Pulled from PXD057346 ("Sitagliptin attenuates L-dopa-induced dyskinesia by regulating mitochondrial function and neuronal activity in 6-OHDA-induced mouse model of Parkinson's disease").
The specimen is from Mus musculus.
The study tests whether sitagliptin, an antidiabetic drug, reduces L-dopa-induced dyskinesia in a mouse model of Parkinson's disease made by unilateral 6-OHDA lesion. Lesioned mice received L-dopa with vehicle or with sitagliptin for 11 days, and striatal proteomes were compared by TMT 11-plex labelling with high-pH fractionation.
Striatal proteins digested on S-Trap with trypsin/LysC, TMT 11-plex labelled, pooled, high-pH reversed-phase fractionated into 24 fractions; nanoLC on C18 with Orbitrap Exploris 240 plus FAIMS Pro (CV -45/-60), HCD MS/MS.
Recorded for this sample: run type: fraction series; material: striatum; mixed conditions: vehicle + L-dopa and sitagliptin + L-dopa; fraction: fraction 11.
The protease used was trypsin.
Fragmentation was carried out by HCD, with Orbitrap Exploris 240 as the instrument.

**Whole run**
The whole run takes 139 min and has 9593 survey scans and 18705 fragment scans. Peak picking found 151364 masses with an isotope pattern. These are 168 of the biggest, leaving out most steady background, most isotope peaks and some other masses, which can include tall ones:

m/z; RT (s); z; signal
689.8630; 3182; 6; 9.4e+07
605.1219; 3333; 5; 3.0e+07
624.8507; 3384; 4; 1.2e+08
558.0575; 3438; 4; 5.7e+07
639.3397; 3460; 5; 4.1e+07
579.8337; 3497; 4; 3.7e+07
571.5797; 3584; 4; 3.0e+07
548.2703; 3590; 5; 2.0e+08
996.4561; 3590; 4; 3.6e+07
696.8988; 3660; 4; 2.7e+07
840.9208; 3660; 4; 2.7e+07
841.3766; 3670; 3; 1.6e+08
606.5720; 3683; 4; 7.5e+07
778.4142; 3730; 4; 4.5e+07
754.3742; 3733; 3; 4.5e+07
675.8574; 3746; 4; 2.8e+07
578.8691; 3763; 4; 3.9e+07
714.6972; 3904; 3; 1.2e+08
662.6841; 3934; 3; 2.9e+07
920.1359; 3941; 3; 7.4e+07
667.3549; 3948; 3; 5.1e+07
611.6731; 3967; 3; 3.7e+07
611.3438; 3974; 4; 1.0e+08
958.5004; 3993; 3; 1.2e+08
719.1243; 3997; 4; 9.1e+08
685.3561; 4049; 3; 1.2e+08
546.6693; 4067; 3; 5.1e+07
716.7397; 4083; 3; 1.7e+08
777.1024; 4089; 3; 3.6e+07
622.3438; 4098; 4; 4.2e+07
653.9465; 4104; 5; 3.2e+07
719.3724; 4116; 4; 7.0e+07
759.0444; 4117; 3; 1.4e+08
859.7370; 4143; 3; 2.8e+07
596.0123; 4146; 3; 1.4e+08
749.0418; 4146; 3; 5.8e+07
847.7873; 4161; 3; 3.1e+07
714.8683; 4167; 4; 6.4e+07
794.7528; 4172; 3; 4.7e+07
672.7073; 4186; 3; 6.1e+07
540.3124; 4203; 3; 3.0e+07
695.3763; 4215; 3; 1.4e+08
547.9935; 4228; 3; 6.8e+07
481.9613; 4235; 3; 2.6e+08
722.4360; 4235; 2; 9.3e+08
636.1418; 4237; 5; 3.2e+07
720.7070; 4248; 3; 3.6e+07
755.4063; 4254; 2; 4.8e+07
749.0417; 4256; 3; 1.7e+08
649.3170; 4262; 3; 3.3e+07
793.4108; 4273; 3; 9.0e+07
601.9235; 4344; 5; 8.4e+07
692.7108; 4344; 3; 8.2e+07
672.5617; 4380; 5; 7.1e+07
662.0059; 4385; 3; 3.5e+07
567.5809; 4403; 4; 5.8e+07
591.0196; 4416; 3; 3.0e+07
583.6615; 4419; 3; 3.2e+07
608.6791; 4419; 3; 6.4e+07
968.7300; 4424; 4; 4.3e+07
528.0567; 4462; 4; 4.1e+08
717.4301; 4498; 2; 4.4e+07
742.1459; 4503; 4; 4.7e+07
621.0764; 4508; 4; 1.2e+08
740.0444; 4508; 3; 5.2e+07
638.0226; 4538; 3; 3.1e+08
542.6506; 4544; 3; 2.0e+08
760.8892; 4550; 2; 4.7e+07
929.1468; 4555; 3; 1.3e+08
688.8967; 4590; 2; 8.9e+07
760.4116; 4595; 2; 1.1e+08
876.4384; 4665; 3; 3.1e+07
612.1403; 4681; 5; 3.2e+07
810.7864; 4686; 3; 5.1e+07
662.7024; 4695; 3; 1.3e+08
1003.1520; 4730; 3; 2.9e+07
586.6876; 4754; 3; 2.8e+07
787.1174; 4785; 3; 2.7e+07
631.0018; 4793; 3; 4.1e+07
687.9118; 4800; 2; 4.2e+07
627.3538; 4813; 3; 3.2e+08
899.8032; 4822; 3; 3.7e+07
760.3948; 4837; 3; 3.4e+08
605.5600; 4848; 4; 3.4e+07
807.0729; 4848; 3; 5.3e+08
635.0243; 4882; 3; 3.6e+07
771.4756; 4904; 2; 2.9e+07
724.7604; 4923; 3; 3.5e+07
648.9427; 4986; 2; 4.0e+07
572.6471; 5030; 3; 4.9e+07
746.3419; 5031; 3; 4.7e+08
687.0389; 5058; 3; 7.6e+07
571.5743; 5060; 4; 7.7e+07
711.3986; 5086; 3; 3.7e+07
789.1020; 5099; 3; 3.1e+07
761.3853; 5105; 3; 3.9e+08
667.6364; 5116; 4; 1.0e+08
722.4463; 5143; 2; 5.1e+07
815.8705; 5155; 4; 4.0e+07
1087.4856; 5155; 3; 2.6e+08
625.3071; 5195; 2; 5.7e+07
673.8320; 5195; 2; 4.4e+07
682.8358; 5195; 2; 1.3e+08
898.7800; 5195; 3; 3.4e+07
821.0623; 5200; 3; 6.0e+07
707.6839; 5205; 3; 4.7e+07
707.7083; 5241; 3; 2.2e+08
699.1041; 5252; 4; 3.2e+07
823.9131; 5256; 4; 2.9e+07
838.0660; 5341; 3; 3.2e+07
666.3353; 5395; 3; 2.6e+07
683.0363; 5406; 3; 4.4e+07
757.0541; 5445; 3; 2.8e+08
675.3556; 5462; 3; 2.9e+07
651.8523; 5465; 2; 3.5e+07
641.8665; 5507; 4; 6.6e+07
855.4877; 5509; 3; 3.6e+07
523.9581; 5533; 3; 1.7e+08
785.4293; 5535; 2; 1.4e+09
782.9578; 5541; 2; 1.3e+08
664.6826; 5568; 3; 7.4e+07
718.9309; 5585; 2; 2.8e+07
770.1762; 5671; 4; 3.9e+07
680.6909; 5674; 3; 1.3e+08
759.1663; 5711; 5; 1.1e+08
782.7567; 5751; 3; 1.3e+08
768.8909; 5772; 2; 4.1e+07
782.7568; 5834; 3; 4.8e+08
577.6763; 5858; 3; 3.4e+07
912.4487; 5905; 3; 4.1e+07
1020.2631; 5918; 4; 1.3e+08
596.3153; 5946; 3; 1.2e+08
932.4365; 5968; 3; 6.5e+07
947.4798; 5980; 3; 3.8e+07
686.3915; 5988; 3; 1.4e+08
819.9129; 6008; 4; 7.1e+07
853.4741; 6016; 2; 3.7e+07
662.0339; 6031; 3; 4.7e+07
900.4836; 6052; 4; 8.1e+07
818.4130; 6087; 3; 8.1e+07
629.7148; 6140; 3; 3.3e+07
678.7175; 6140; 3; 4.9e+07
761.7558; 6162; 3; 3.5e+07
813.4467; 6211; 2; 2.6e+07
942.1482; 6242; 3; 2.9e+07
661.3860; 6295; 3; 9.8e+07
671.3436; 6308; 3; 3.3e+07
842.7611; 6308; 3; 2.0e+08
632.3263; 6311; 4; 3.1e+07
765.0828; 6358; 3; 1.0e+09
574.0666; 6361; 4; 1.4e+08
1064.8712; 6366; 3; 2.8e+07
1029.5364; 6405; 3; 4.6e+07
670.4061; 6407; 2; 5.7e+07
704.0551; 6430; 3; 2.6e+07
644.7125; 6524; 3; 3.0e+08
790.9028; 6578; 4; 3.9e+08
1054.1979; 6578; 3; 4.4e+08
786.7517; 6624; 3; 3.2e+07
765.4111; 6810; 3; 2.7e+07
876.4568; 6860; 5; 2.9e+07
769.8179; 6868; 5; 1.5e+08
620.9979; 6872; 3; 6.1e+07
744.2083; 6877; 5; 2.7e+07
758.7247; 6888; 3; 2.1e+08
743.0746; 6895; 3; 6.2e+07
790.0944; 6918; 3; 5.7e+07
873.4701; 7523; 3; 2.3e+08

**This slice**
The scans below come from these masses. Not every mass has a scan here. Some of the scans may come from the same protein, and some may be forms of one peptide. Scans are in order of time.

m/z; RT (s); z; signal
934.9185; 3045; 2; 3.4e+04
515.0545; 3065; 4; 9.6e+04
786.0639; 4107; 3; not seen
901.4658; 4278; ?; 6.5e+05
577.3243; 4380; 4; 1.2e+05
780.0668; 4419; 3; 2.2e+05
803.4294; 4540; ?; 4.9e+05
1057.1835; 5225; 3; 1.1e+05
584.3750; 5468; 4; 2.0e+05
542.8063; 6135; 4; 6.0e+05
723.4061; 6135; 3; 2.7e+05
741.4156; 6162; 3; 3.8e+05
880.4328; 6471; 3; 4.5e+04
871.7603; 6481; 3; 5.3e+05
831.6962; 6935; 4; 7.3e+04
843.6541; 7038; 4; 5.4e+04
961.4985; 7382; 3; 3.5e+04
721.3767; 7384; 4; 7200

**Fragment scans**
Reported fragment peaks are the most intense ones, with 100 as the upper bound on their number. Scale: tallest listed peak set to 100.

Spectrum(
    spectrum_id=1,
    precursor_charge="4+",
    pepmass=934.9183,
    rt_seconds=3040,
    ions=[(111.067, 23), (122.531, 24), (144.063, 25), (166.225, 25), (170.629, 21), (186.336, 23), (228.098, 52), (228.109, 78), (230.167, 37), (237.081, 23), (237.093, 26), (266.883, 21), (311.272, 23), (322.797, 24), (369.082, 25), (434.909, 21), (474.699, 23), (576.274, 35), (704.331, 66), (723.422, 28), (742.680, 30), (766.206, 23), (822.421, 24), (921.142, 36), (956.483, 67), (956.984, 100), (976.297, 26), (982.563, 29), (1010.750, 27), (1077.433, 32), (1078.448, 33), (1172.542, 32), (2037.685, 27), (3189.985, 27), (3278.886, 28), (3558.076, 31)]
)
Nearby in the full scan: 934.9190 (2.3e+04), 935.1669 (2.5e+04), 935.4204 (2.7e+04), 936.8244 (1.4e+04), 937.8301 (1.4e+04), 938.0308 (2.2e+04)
Top candidate: (+229.16)-DSSGQEDETQSSNDDPSQSVTSQDAQEIIRPR as its M+1 isotope (confidence 50%); else (+229.16)-DSSGQEDETQSSN(+0.98)DDPSQSVTSQDAQEIIRPR (confidence 5%)
Either deamidation, or the instrument picked a heavier isotope.
Fragment assignments for the first candidate: 230.167 cleaved tag; 576.274 b4; 704.331 b5; 956.483 y17++; 956.984 y17++ isotope; 982.563 y8; 1077.433 b8

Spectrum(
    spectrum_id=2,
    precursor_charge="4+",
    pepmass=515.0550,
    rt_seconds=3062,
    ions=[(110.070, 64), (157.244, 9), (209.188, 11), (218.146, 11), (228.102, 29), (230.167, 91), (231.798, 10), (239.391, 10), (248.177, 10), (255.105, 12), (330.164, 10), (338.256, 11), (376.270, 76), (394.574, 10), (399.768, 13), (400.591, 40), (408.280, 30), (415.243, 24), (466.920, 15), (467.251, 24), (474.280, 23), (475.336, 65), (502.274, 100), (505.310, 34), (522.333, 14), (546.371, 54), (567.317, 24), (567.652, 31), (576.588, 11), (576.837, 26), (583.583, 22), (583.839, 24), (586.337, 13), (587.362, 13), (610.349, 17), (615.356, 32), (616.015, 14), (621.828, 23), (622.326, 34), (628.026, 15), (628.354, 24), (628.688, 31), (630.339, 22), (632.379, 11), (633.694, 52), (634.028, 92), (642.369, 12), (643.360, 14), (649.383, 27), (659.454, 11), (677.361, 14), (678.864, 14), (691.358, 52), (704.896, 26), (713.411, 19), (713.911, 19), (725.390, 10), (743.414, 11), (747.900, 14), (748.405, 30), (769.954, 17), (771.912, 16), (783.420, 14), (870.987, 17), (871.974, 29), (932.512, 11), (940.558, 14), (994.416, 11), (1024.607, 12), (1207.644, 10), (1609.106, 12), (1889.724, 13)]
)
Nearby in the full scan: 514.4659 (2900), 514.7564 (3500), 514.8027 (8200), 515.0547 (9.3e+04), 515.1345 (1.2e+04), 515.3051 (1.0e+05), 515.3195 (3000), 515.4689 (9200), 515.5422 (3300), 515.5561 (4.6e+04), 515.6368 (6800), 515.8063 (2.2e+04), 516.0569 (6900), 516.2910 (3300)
Top candidate: (+229.16)-ANSLQDRIDRLAVK(+229.16) (confidence 99%)
Fragment assignments: 230.167 cleaved tag; 376.270 y1; 399.768 y5-NH3++; 400.591 y8+++; 408.280 y5++; 415.243 b2; 466.920 b10+++; 467.251 b10+++ isotope; 474.280 a3; 475.336 y2; 502.274 b3; 522.333 y7++; 546.371 y3; 586.337 y13+++; 587.362 a4; 615.356 b4; 621.828 b9++; 622.326 b9++ isotope; 649.383 y9-NH3++; 659.454 y4; 691.358 b10-NH3++; 713.411 y10-NH3++; 713.911 y10-NH3++ isotope; 743.414 b5; 747.900 b11-NH3++; 769.954 y11-NH3++; 783.420 b12-NH3++

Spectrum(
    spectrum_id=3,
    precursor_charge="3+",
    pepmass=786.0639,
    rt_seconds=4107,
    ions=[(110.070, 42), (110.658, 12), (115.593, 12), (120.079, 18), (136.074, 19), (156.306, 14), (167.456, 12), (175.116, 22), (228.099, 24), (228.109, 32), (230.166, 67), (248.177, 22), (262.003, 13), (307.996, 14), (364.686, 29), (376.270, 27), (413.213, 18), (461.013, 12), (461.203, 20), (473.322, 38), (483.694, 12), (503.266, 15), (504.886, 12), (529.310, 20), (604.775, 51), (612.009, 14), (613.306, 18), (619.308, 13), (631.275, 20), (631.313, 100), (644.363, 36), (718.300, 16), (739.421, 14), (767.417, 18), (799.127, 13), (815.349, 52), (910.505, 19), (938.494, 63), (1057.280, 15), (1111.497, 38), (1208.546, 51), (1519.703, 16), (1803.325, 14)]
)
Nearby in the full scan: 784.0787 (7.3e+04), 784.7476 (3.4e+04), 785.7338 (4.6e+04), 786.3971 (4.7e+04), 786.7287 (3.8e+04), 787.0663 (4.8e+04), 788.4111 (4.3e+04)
Top candidate: (+229.16)-GEGTGPPLPLPPAQPGAEGGGDR (confidence 90%)
Fragment assignments: 175.116 y1; 230.166 cleaved tag; 461.203 y5; 604.775 y13++; 613.306 b5-H2O; 631.313 b5; 718.300 y8; 815.349 y9; 910.505 a8; 938.494 b8; 1111.497 y12; 1208.546 y13

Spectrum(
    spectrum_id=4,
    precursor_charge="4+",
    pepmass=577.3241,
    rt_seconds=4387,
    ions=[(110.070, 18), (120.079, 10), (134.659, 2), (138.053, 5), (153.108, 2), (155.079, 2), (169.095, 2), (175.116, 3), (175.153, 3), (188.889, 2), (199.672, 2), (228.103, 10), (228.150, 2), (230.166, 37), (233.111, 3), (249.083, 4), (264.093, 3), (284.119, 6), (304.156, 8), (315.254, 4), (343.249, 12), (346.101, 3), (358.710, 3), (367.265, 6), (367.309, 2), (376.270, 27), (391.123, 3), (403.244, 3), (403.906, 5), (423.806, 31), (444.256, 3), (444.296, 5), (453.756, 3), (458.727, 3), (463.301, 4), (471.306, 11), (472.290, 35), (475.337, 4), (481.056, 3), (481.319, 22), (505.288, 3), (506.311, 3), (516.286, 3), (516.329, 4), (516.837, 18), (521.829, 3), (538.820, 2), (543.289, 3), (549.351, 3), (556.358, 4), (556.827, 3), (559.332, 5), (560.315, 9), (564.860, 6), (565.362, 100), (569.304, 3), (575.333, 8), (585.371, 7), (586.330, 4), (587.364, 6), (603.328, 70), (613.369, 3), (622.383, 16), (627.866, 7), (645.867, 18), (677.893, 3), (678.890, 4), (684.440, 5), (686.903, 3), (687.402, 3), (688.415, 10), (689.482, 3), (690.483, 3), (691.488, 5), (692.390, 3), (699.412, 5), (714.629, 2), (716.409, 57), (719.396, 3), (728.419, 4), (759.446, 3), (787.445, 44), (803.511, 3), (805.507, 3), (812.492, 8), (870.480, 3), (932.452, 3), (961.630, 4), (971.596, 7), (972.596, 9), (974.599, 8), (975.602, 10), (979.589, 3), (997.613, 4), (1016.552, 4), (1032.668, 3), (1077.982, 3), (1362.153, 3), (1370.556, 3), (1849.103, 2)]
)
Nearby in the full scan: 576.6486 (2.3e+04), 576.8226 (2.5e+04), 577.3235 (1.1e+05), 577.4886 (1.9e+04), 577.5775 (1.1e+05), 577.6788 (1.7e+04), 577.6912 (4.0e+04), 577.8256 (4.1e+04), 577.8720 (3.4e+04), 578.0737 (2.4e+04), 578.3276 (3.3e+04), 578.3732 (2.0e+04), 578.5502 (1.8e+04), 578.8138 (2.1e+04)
Top candidate: (+229.16)-LEMIAM(+15.99)ENPADLK(+229.16)K(+229.16) (confidence 99%)
Fragment assignments: 169.095 int. PA; 230.166 cleaved tag; 284.119 int. PAD; 315.254 a1; 343.249 b1; 367.265 y2++; 376.270 y1; 391.123 int. M(+15.99)EN; 423.806 y3++; 444.296 a2; 472.290 b2; 481.319 y4++; 516.837 y5++; 556.358 y6-H2O++; 565.362 y6++; 575.333 a3; 603.328 b3; 622.383 y7++; 677.893 y8-H2O++; 686.903 y8++; 687.402 y8++ isotope; 688.415 a4; 716.409 b4; 787.445 b5; 870.480 b6-CH4SO; 961.630 y4; 1032.668 y5

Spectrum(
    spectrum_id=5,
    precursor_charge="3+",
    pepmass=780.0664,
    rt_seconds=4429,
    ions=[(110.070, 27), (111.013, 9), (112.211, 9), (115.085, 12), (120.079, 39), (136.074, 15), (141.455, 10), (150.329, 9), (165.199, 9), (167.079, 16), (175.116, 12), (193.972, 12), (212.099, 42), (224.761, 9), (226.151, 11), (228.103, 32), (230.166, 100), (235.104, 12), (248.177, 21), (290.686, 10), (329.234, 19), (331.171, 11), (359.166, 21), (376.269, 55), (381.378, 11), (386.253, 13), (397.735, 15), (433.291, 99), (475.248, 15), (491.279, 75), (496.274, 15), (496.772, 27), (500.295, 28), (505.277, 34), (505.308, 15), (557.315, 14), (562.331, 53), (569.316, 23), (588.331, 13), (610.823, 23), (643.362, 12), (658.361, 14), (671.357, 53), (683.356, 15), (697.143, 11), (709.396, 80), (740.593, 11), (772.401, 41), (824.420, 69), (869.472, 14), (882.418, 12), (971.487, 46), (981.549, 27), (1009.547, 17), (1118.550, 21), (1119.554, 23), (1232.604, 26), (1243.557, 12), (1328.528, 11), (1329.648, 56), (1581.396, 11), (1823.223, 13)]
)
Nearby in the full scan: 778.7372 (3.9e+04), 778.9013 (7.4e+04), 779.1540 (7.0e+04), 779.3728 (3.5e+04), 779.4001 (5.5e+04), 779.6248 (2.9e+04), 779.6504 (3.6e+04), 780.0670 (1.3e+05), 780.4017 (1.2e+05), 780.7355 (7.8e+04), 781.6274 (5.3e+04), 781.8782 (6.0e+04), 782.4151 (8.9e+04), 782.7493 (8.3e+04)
Top candidate: unknown

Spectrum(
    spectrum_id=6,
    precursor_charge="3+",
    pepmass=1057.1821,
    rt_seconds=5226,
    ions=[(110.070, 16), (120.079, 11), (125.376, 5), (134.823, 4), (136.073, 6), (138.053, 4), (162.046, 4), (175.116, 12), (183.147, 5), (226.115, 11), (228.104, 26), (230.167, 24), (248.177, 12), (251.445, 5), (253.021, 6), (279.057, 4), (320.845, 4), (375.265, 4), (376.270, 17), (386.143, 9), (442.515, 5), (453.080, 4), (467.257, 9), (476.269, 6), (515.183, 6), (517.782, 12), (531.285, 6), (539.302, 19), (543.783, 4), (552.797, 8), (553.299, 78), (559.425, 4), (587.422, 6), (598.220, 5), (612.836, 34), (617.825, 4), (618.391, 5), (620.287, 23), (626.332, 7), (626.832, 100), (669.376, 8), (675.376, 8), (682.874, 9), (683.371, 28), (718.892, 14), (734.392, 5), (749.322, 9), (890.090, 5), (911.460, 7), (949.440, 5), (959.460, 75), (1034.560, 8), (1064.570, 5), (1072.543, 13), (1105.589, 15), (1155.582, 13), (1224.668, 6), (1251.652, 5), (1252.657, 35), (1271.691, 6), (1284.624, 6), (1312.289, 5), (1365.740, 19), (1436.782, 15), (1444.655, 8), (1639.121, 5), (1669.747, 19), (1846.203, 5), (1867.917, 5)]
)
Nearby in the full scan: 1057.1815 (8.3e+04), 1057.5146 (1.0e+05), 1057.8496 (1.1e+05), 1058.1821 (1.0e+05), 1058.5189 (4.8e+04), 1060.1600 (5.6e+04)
Top candidate: (+229.16)-K(+229.16)C(+57.02)GETAFIAPQC(+57.02)EM(+15.99)IPIEWVC(+57.02)R (confidence 99%)
Fragment assignments: 120.079 F immonium; 175.116 y1; 226.115 int. PQ; 230.167 cleaved tag; 386.143 int. PQC(+57.02); 467.257 b4++; 515.183 int. PQC(+57.02)E; 517.782 b5++; 553.299 b6++; 559.425 a1; 587.422 b1; 617.825 b7-H2O++; 620.287 y4; 626.832 b7++; 683.371 b8++; 718.892 b9++; 749.322 y5; 911.460 b12++; 959.460 y7; 1034.560 b5; 1072.543 y8; 1105.589 b6; 1155.582 y9-CH4SO; 1224.668 a7; 1252.657 b7; 1284.624 y10-CH4SO; 1365.740 b8; 1436.782 b9; 1444.655 y11-CH4SO; 1669.747 y13-CH4SO

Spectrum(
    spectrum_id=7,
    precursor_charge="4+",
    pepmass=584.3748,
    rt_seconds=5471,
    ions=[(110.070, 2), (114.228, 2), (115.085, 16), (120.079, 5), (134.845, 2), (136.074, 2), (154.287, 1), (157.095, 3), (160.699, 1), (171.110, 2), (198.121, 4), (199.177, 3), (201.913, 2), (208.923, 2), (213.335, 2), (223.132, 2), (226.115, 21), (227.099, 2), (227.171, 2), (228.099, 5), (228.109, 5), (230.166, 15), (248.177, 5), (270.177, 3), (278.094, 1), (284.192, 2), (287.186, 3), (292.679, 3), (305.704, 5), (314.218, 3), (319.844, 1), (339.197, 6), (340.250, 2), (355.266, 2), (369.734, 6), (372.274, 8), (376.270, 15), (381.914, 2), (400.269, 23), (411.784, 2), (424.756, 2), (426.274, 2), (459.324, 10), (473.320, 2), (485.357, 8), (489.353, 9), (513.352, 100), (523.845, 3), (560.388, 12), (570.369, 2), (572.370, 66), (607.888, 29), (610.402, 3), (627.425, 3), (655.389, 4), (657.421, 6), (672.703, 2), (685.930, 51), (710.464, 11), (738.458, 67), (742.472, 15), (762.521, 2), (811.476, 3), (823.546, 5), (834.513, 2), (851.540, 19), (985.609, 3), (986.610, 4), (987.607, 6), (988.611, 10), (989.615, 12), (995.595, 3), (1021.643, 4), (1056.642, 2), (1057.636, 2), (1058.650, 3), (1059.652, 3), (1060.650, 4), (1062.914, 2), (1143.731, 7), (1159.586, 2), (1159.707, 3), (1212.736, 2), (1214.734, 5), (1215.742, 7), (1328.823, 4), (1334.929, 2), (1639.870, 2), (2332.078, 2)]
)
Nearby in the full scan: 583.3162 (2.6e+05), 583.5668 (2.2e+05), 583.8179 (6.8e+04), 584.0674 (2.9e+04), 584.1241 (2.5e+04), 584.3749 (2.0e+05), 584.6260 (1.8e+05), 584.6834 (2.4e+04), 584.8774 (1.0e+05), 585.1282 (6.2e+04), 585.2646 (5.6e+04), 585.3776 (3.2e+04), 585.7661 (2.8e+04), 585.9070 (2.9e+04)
Top candidate: (+229.16)-GLIPQLIGVAPEK(+229.16)AIK(+229.16) (confidence 50%); else (+229.16)-GLLPQLLGVAPEK(+229.16)AIK(+229.16) (confidence 50%)
The I/L forms fit the peaks equally well.
Fragment assignments for the first candidate: 157.095 int. GV; 171.110 int. IG; 198.121 int. PQ-CO; 199.177 int. LI-CO; 226.115 int. PQ; 227.099 int. PE; 227.171 int. LI; 230.166 cleaved tag; 270.177 int. IGV; 284.192 int. LIG; 287.186 b1; 339.197 int. IPQ; 372.274 a2; 376.270 y1; 381.914 y6+++; 400.269 b2; 459.324 y4++; 485.357 a3; 489.353 y2; 513.352 b3; 523.845 y5++; 560.388 y3; 572.370 y6++; 607.888 y7++; 610.402 b4; 655.389 int. APEK(+229.16); 657.421 y8++; 685.930 y9++; 710.464 a5; 738.458 b5; 742.472 y10++; 823.546 a6; 834.513 b6-NH3; 851.540 b6; 1021.643 b8; 1143.731 y6

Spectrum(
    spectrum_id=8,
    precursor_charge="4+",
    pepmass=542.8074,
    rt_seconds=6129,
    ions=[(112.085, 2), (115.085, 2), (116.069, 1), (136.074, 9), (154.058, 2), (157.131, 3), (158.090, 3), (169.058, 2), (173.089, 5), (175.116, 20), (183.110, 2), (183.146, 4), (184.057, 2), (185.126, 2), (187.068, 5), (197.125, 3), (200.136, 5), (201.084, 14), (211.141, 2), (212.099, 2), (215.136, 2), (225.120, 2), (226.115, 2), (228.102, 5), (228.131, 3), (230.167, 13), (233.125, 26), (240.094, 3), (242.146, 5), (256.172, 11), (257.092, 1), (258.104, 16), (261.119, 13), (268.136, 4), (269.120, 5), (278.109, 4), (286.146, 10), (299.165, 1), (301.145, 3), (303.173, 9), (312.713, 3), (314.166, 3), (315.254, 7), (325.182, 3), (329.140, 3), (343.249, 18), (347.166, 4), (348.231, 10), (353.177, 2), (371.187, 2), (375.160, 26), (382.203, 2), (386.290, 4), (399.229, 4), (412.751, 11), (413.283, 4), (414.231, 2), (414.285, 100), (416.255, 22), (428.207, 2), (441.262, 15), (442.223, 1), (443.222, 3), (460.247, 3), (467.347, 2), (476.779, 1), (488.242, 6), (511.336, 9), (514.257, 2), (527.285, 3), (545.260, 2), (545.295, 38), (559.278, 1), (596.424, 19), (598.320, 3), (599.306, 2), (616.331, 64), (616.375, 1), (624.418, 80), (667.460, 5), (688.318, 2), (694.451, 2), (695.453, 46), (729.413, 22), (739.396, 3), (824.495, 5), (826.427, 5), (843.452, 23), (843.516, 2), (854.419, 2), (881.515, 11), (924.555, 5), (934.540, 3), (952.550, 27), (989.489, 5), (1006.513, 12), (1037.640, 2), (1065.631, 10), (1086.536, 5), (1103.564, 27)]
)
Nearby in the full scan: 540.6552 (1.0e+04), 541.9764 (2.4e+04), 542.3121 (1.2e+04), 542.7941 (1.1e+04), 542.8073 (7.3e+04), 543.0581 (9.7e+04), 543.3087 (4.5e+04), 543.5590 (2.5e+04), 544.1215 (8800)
Top candidate: (+229.16)-IAPLAEGALPYNLAELQR (confidence 99%)
Fragment assignments: 112.085 R-NH3 immonium; 136.074 Y immonium; 157.131 int. LA-CO; 158.090 y1-NH3; 169.058 int. EG-H2O; 173.089 int. AE-CO; 175.116 y1; 183.146 int. PL-CO; 185.126 int. LA; 187.068 int. EG; 200.136 int. NL-CO; 201.084 int. AE; 211.141 int. PL; 228.131 int. NL; 230.167 cleaved tag; 233.125 int. PY-CO; 240.094 int. AEG-H2O; 242.146 int. LQ; 258.104 int. AEG; 261.119 int. PY; 278.109 int. YN; 286.146 y2-NH3; 299.165 int. NLA; 303.173 y2; 314.166 int. LAE; 315.254 a1; 329.140 int. AEGA; 343.249 b1; 353.177 int. ELQ-H2O; 371.187 int. ELQ; 375.160 int. PYN; 386.290 a2; 399.229 y3-NH3; 414.285 b2; 416.255 y3; 428.207 int. NLAE; 442.223 int. AELQ; 488.242 int. LPYN; 511.336 b3; 527.285 y4-H2O; 545.295 y4; 559.278 int. PYNLA; 596.424 a4; 598.320 y5-H2O; 599.306 y5-NH3; 616.331 y5; 624.418 b4; 667.460 a5; 688.318 int. PYNLAE; 695.453 b5; 729.413 y6; 824.495 b6; 826.427 y7-NH3; 843.452 y7; 881.515 b7; 924.555 a8; 934.540 b8-H2O; 952.550 b8; 989.489 y8-NH3; 1006.513 y8; 1037.640 a9; 1065.631 b9; 1086.536 y9-NH3; 1103.564 y9

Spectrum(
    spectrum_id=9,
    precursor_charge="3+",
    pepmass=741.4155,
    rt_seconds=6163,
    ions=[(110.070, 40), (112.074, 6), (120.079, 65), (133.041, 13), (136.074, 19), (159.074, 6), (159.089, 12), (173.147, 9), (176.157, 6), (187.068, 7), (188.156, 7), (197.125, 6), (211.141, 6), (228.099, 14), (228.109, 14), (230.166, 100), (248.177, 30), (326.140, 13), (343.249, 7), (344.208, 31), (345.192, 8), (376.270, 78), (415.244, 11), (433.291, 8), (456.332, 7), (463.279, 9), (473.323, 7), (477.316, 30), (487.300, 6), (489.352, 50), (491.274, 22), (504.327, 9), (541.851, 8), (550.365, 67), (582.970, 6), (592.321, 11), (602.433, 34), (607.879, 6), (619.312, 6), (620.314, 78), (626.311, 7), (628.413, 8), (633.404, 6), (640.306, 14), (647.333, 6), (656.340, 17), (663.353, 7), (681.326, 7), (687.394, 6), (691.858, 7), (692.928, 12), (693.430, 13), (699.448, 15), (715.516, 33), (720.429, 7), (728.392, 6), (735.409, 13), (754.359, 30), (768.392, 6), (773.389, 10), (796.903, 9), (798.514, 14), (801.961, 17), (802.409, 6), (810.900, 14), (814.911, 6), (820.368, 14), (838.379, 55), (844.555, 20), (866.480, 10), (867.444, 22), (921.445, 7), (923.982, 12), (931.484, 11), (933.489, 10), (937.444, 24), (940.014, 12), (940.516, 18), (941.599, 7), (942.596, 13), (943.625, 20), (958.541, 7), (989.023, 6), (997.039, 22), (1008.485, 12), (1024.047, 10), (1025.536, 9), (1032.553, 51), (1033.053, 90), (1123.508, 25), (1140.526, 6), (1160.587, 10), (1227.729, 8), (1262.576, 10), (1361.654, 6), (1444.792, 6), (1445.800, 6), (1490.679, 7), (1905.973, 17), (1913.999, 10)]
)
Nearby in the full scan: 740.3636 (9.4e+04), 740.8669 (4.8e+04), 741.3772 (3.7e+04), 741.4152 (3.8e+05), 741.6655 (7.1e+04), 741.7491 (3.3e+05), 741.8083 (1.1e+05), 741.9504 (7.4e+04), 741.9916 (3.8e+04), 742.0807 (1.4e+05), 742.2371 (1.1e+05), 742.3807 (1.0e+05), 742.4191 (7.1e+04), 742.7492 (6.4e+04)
Top candidate: (+229.16)-NFEW(+31.99)VADRVELLLK(+229.16) (confidence 90%)
Fragment assignments: 120.079 F immonium; 159.074 int. AD-CO; 159.089 W immonium; 187.068 int. AD; 230.166 cleaved tag; 344.208 b1; 376.270 y1; 463.279 a2; 489.352 y2; 491.274 b2; 541.851 y7-NH3++; 550.365 y7++; 592.321 a3; 602.433 y3; 607.879 y8++; 620.314 b3; 640.306 b8++; 681.326 b9-NH3++; 692.928 y10++; 693.430 y10++ isotope; 715.516 y4; 735.409 parent-H2O+++; 754.359 b10++; 801.961 y11++; 810.900 b11++; 820.368 b4-H2O; 838.379 b4; 844.555 y5; 866.480 y12++; 867.444 b12++; 923.982 b13++; 937.444 b5; 940.014 y13++; 940.516 y13++ isotope; 943.625 y6; 1008.485 b6; 1123.508 b7; 1262.576 b8-NH3; 1361.654 b9-NH3; 1490.679 b10-NH3

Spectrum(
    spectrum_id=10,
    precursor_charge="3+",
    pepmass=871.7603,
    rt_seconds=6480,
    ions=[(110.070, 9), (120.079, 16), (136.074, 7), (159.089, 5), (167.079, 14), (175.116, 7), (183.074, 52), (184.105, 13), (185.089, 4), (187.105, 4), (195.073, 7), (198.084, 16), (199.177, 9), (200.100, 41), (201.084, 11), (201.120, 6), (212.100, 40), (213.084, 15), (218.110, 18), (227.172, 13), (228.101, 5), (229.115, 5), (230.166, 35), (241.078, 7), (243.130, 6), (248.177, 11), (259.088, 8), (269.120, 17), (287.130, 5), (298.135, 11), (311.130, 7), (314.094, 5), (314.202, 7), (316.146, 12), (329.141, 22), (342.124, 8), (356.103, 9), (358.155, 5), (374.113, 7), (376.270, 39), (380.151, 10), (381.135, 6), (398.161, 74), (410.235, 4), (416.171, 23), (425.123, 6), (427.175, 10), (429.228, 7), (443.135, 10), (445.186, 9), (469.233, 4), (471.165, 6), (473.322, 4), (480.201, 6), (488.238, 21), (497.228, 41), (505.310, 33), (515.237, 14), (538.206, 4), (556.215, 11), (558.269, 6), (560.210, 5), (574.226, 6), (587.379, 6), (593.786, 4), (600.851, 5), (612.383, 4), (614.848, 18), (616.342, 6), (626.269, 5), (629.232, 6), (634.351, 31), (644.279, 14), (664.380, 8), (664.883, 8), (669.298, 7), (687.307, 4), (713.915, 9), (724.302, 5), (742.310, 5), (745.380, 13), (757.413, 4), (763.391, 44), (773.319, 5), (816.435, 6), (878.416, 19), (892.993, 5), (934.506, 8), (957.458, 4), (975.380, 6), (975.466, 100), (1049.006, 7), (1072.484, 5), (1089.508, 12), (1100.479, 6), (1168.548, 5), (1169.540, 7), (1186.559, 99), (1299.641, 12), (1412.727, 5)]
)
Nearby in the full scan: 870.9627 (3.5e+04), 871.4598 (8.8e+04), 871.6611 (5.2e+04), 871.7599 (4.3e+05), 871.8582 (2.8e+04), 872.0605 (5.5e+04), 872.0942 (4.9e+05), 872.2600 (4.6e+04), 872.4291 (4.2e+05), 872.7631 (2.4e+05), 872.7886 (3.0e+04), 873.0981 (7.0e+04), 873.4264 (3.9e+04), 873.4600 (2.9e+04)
Top candidate: (+42.01)-SAQSVEEDSILIIPNPDEEEK(+229.16) (confidence 99%)
Fragment assignments: 183.074 b2-H2O; 184.105 int. PN-CO; 185.089 int. PD-CO; 187.105 int. SV; 199.177 int. IL-CO; 200.100 int. AQ; 201.084 b2; 201.120 int. SI; 212.100 int. PN; 213.084 int. PD; 227.172 int. IL; 229.115 int. VE; 230.166 cleaved tag; 241.078 int. EE-H2O; 259.088 int. EE; 269.120 int. AQS-H2O; 287.130 int. AQS; 298.135 int. SVE-H2O; 311.130 b3-H2O; 314.202 int. SIL; 316.146 int. SVE; 329.141 b3; 342.124 int. PDE; 356.103 int. EED-H2O; 358.155 int. VEE; 374.113 int. EED; 376.270 y1; 398.161 b4-H2O; 416.171 b4; 429.228 int. DSIL; 445.186 int. SVEE; 471.165 int. PDEE; 488.238 y6++; 497.228 b5-H2O; 505.310 y2; 515.237 b5; 593.786 y8++; 616.342 y3-H2O; 626.269 b6-H2O; 634.351 y3; 644.279 b6; 745.380 y4-H2O; 763.391 y4; 773.319 b7; 878.416 y5; 957.458 y6-H2O; 975.380 b9; 975.466 y6; 1072.484 y7-NH3; 1089.508 y7; 1168.548 y8-H2O; 1169.540 y8-NH3; 1186.559 y8; 1299.641 y9; 1412.727 y10

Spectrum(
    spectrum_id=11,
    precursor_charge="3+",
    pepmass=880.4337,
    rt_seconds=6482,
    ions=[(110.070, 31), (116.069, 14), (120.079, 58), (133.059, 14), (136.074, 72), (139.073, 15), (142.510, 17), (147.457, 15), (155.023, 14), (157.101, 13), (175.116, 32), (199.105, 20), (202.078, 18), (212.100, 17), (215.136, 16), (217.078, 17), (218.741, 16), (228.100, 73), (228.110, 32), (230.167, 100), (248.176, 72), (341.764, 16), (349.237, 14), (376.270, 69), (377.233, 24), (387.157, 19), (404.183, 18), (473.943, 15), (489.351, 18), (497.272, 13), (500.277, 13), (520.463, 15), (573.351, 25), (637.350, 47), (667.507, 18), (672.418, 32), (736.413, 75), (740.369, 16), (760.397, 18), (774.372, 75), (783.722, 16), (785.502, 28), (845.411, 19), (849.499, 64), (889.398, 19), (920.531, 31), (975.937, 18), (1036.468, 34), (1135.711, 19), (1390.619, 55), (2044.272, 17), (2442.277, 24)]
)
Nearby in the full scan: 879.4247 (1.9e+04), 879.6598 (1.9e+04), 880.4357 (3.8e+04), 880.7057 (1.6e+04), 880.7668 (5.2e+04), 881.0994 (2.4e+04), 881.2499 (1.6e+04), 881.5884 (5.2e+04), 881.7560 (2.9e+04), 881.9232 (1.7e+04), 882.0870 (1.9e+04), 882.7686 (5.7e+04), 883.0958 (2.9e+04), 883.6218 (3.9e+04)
Top candidate: (+229.16)-FM(+15.99)LVLASNQPEQFDWAINDR (confidence 90%)
Fragment assignments: 120.079 F immonium; 175.116 y1; 230.167 cleaved tag; 349.237 a1; 377.233 b1; 387.157 y3-NH3; 404.183 y3; 573.351 b3-CH4SO; 637.350 b3; 672.418 b4-CH4SO; 736.413 b4; 774.372 y6; 785.502 b5-CH4SO; 849.499 b5; 889.398 y7; 920.531 b6; 1036.468 y8; 1390.619 y11

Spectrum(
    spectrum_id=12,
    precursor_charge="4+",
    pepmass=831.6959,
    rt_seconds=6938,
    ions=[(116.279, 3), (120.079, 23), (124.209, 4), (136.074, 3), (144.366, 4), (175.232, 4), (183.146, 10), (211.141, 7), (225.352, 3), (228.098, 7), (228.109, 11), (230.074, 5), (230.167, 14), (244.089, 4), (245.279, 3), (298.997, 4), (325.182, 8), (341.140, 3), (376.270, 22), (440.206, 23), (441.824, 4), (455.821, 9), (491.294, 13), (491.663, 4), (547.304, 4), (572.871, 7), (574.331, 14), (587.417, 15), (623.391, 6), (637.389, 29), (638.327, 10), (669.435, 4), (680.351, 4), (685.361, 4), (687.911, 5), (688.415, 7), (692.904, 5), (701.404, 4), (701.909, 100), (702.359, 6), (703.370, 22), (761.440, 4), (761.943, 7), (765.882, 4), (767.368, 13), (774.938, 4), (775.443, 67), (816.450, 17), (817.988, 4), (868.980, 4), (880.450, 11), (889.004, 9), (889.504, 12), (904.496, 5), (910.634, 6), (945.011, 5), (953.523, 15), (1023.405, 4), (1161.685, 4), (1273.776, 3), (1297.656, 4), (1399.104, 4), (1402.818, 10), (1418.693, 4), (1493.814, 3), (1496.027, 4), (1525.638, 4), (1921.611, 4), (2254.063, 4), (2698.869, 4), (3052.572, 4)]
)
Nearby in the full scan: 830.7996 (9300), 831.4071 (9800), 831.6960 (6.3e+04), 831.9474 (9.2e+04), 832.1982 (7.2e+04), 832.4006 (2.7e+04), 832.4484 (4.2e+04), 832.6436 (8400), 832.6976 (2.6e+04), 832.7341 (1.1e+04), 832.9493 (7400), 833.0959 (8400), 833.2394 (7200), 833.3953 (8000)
Top candidate: (+229.16)-K(+229.16)PLISFEEFINEPLNDVLEM(+15.99)DK(+229.16) (confidence 99%)
Fragment assignments: 120.079 F immonium; 183.146 int. PL-CO; 211.141 int. PL; 230.074 int. ND; 230.167 cleaved tag; 244.089 int. NE; 325.182 int. PLN; 341.140 int. NEP; 376.270 y1; 440.206 int. PLND; 455.821 b4++; 491.294 y2; 572.871 b6++; 574.331 y3-CH4SO; 587.417 b1; 637.389 b7++; 638.327 y3; 692.904 b8-H2O++; 701.909 b8++; 703.370 y4-CH4SO; 767.368 y4; 775.443 b9++; 816.450 y5-CH4SO; 880.450 y5; 889.004 b11++; 889.504 b11++ isotope; 910.634 b4; 945.011 b12-NH3++; 953.523 b12++; 1273.776 b7; 1402.818 b8

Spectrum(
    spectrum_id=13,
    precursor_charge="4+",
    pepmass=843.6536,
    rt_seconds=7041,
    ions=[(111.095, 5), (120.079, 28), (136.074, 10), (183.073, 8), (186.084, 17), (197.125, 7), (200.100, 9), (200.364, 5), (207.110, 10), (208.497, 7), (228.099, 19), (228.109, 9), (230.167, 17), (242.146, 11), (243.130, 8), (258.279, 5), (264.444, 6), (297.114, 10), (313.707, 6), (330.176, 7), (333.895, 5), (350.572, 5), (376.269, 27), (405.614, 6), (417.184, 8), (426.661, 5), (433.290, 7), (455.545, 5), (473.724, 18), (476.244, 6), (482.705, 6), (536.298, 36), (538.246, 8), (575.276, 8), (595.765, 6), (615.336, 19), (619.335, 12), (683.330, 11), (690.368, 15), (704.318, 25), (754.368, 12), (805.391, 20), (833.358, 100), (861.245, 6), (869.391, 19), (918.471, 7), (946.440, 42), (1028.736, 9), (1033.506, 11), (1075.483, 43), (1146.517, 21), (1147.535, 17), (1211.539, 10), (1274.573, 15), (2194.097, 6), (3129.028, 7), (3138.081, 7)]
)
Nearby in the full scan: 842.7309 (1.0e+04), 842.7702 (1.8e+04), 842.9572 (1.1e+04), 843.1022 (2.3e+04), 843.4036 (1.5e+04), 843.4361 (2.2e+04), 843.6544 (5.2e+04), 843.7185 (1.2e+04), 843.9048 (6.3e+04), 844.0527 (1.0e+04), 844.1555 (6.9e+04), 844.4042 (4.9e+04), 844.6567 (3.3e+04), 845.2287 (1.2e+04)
Top candidate: (+229.16)-ESEEELEAQISFLQGQLNDLDAM(+15.99)C(+57.02)K(+229.16) (confidence 99%)
Fragment assignments: 120.079 F immonium; 186.084 int. QG; 200.100 int. AQ; 230.167 cleaved tag; 242.146 int. QI; 243.130 int. EL; 376.269 y1; 476.244 int. QISF; 536.298 y2; 575.276 b3; 619.335 y3-CH4SO; 683.330 y3; 690.368 y4-CH4SO; 704.318 b4; 754.368 y4; 805.391 y5-CH4SO; 833.358 b5; 869.391 y5; 918.471 y6-CH4SO; 946.440 b6; 1033.506 y7-CH4SO; 1075.483 b7; 1146.517 b8; 1147.535 y8-CH4SO; 1211.539 y8; 1274.573 b9

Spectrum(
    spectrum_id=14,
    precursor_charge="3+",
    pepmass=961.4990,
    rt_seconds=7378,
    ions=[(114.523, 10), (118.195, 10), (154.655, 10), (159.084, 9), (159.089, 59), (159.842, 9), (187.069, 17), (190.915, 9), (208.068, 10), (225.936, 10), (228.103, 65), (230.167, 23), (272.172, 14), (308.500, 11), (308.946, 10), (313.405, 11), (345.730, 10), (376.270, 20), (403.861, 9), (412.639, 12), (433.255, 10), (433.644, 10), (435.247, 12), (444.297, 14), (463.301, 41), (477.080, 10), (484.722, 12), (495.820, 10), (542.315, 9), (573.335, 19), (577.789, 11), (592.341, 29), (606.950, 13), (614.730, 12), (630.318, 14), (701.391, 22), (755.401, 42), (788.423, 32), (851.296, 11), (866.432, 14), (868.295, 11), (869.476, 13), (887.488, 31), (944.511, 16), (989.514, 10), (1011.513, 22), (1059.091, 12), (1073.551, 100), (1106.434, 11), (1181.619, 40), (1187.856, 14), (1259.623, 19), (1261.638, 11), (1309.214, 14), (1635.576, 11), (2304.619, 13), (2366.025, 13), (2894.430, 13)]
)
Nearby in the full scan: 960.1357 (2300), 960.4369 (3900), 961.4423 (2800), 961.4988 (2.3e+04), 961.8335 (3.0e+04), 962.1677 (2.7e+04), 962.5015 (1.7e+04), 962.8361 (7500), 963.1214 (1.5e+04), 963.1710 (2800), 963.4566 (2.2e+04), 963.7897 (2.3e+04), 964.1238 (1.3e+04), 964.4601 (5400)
Top candidate: (+229.16)-TLEQSVGEWLESIGLQQYESK(+229.16) (confidence 99%)
Fragment assignments: 159.089 W immonium; 187.069 int. GE; 230.167 cleaved tag; 376.270 y1; 444.297 b2; 463.301 y2; 573.335 b3; 592.341 y3; 701.391 b4; 755.401 y4; 788.423 b5; 866.432 y5-NH3; 869.476 b6-H2O; 887.488 b6; 944.511 b7; 1011.513 y6; 1073.551 b8; 1181.619 y8; 1259.623 b9

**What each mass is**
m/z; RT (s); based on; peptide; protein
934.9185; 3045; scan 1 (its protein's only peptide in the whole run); (+229.16)-DSSGQEDETQSSNDDPSQSVTSQDAQEIIRPR as its M+1 isotope (uncertain); Mier1, if the peptide is right (rests on one peptide)
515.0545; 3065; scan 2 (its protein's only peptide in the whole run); (+229.16)-ANSLQDRIDRLAVK(+229.16); Wasf3 (rests on one peptide)
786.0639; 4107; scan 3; (+229.16)-GEGTGPPLPLPPAQPGAEGGGDR; Atad3a
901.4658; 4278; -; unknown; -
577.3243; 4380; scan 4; (+229.16)-LEMIAM(+15.99)ENPADLK(+229.16)K(+229.16); Ube3a
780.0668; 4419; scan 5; unknown; -
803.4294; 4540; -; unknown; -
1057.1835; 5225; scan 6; (+229.16)-K(+229.16)C(+57.02)GETAFIAPQC(+57.02)EM(+15.99)IPIEWVC(+57.02)R; Paics
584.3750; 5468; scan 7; (+229.16)-GLIPQLIGVAPEK(+229.16)AIK(+229.16) (I or L uncertain); Slc25a12 (or a close relative)
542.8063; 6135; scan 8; (+229.16)-IAPLAEGALPYNLAELQR; Slc25a12
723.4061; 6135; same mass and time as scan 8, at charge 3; (+229.16)-IAPLAEGALPYNLAELQR; Slc25a12
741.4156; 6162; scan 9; (+229.16)-NFEW(+31.99)VADRVELLLK(+229.16); Paics
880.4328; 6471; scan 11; (+229.16)-FM(+15.99)LVLASNQPEQFDWAINDR; Atad3a
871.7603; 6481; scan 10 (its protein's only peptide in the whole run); (+42.01)-SAQSVEEDSILIIPNPDEEEK(+229.16); Znf24 (rests on one peptide)
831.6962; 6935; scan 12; (+229.16)-K(+229.16)PLISFEEFINEPLNDVLEM(+15.99)DK(+229.16); Ube3a
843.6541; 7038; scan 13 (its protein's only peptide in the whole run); (+229.16)-ESEEELEAQISFLQGQLNDLDAM(+15.99)C(+57.02)K(+229.16); Tbc1d5 (rests on one peptide)
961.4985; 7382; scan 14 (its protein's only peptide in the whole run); (+229.16)-TLEQSVGEWLESIGLQQYESK(+229.16); Anks1a (rests on one peptide)
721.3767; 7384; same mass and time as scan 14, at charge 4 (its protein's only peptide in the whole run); (+229.16)-TLEQSVGEWLESIGLQQYESK(+229.16); Anks1a (rests on one peptide)

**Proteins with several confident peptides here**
- Scans 3 and 11: 2 peptides of ATPase family AAA domain-containing protein 3A (Atad3a, Q925I1). These scans cover residues 12-34 and 446-465 of its 591 residues.
- Scans 4 and 12: 2 peptides of Ubiquitin-protein ligase E3A (Ube3a, O08759). These scans cover residues 436-457 and 535-548 of its 870 residues.
- Scans 6 and 9: 2 peptides of Bifunctional phosphoribosylaminoimidazole carboxylase/phosphoribosylaminoimidazole succinocarboxamide synthetase (Paics, Q9DCL9). These scans cover residues 80-101 and 248-261 of its 425 residues.
- Scans 7 and 8: 2 peptides of Electrogenic aspartate/glutamate antiporter SLC25A12, mitochondrial (Slc25a12, Q8BH59). These scans cover residues 292-309 and 391-406 of its 677 residues. 1 of the peptides could also come from a close relative.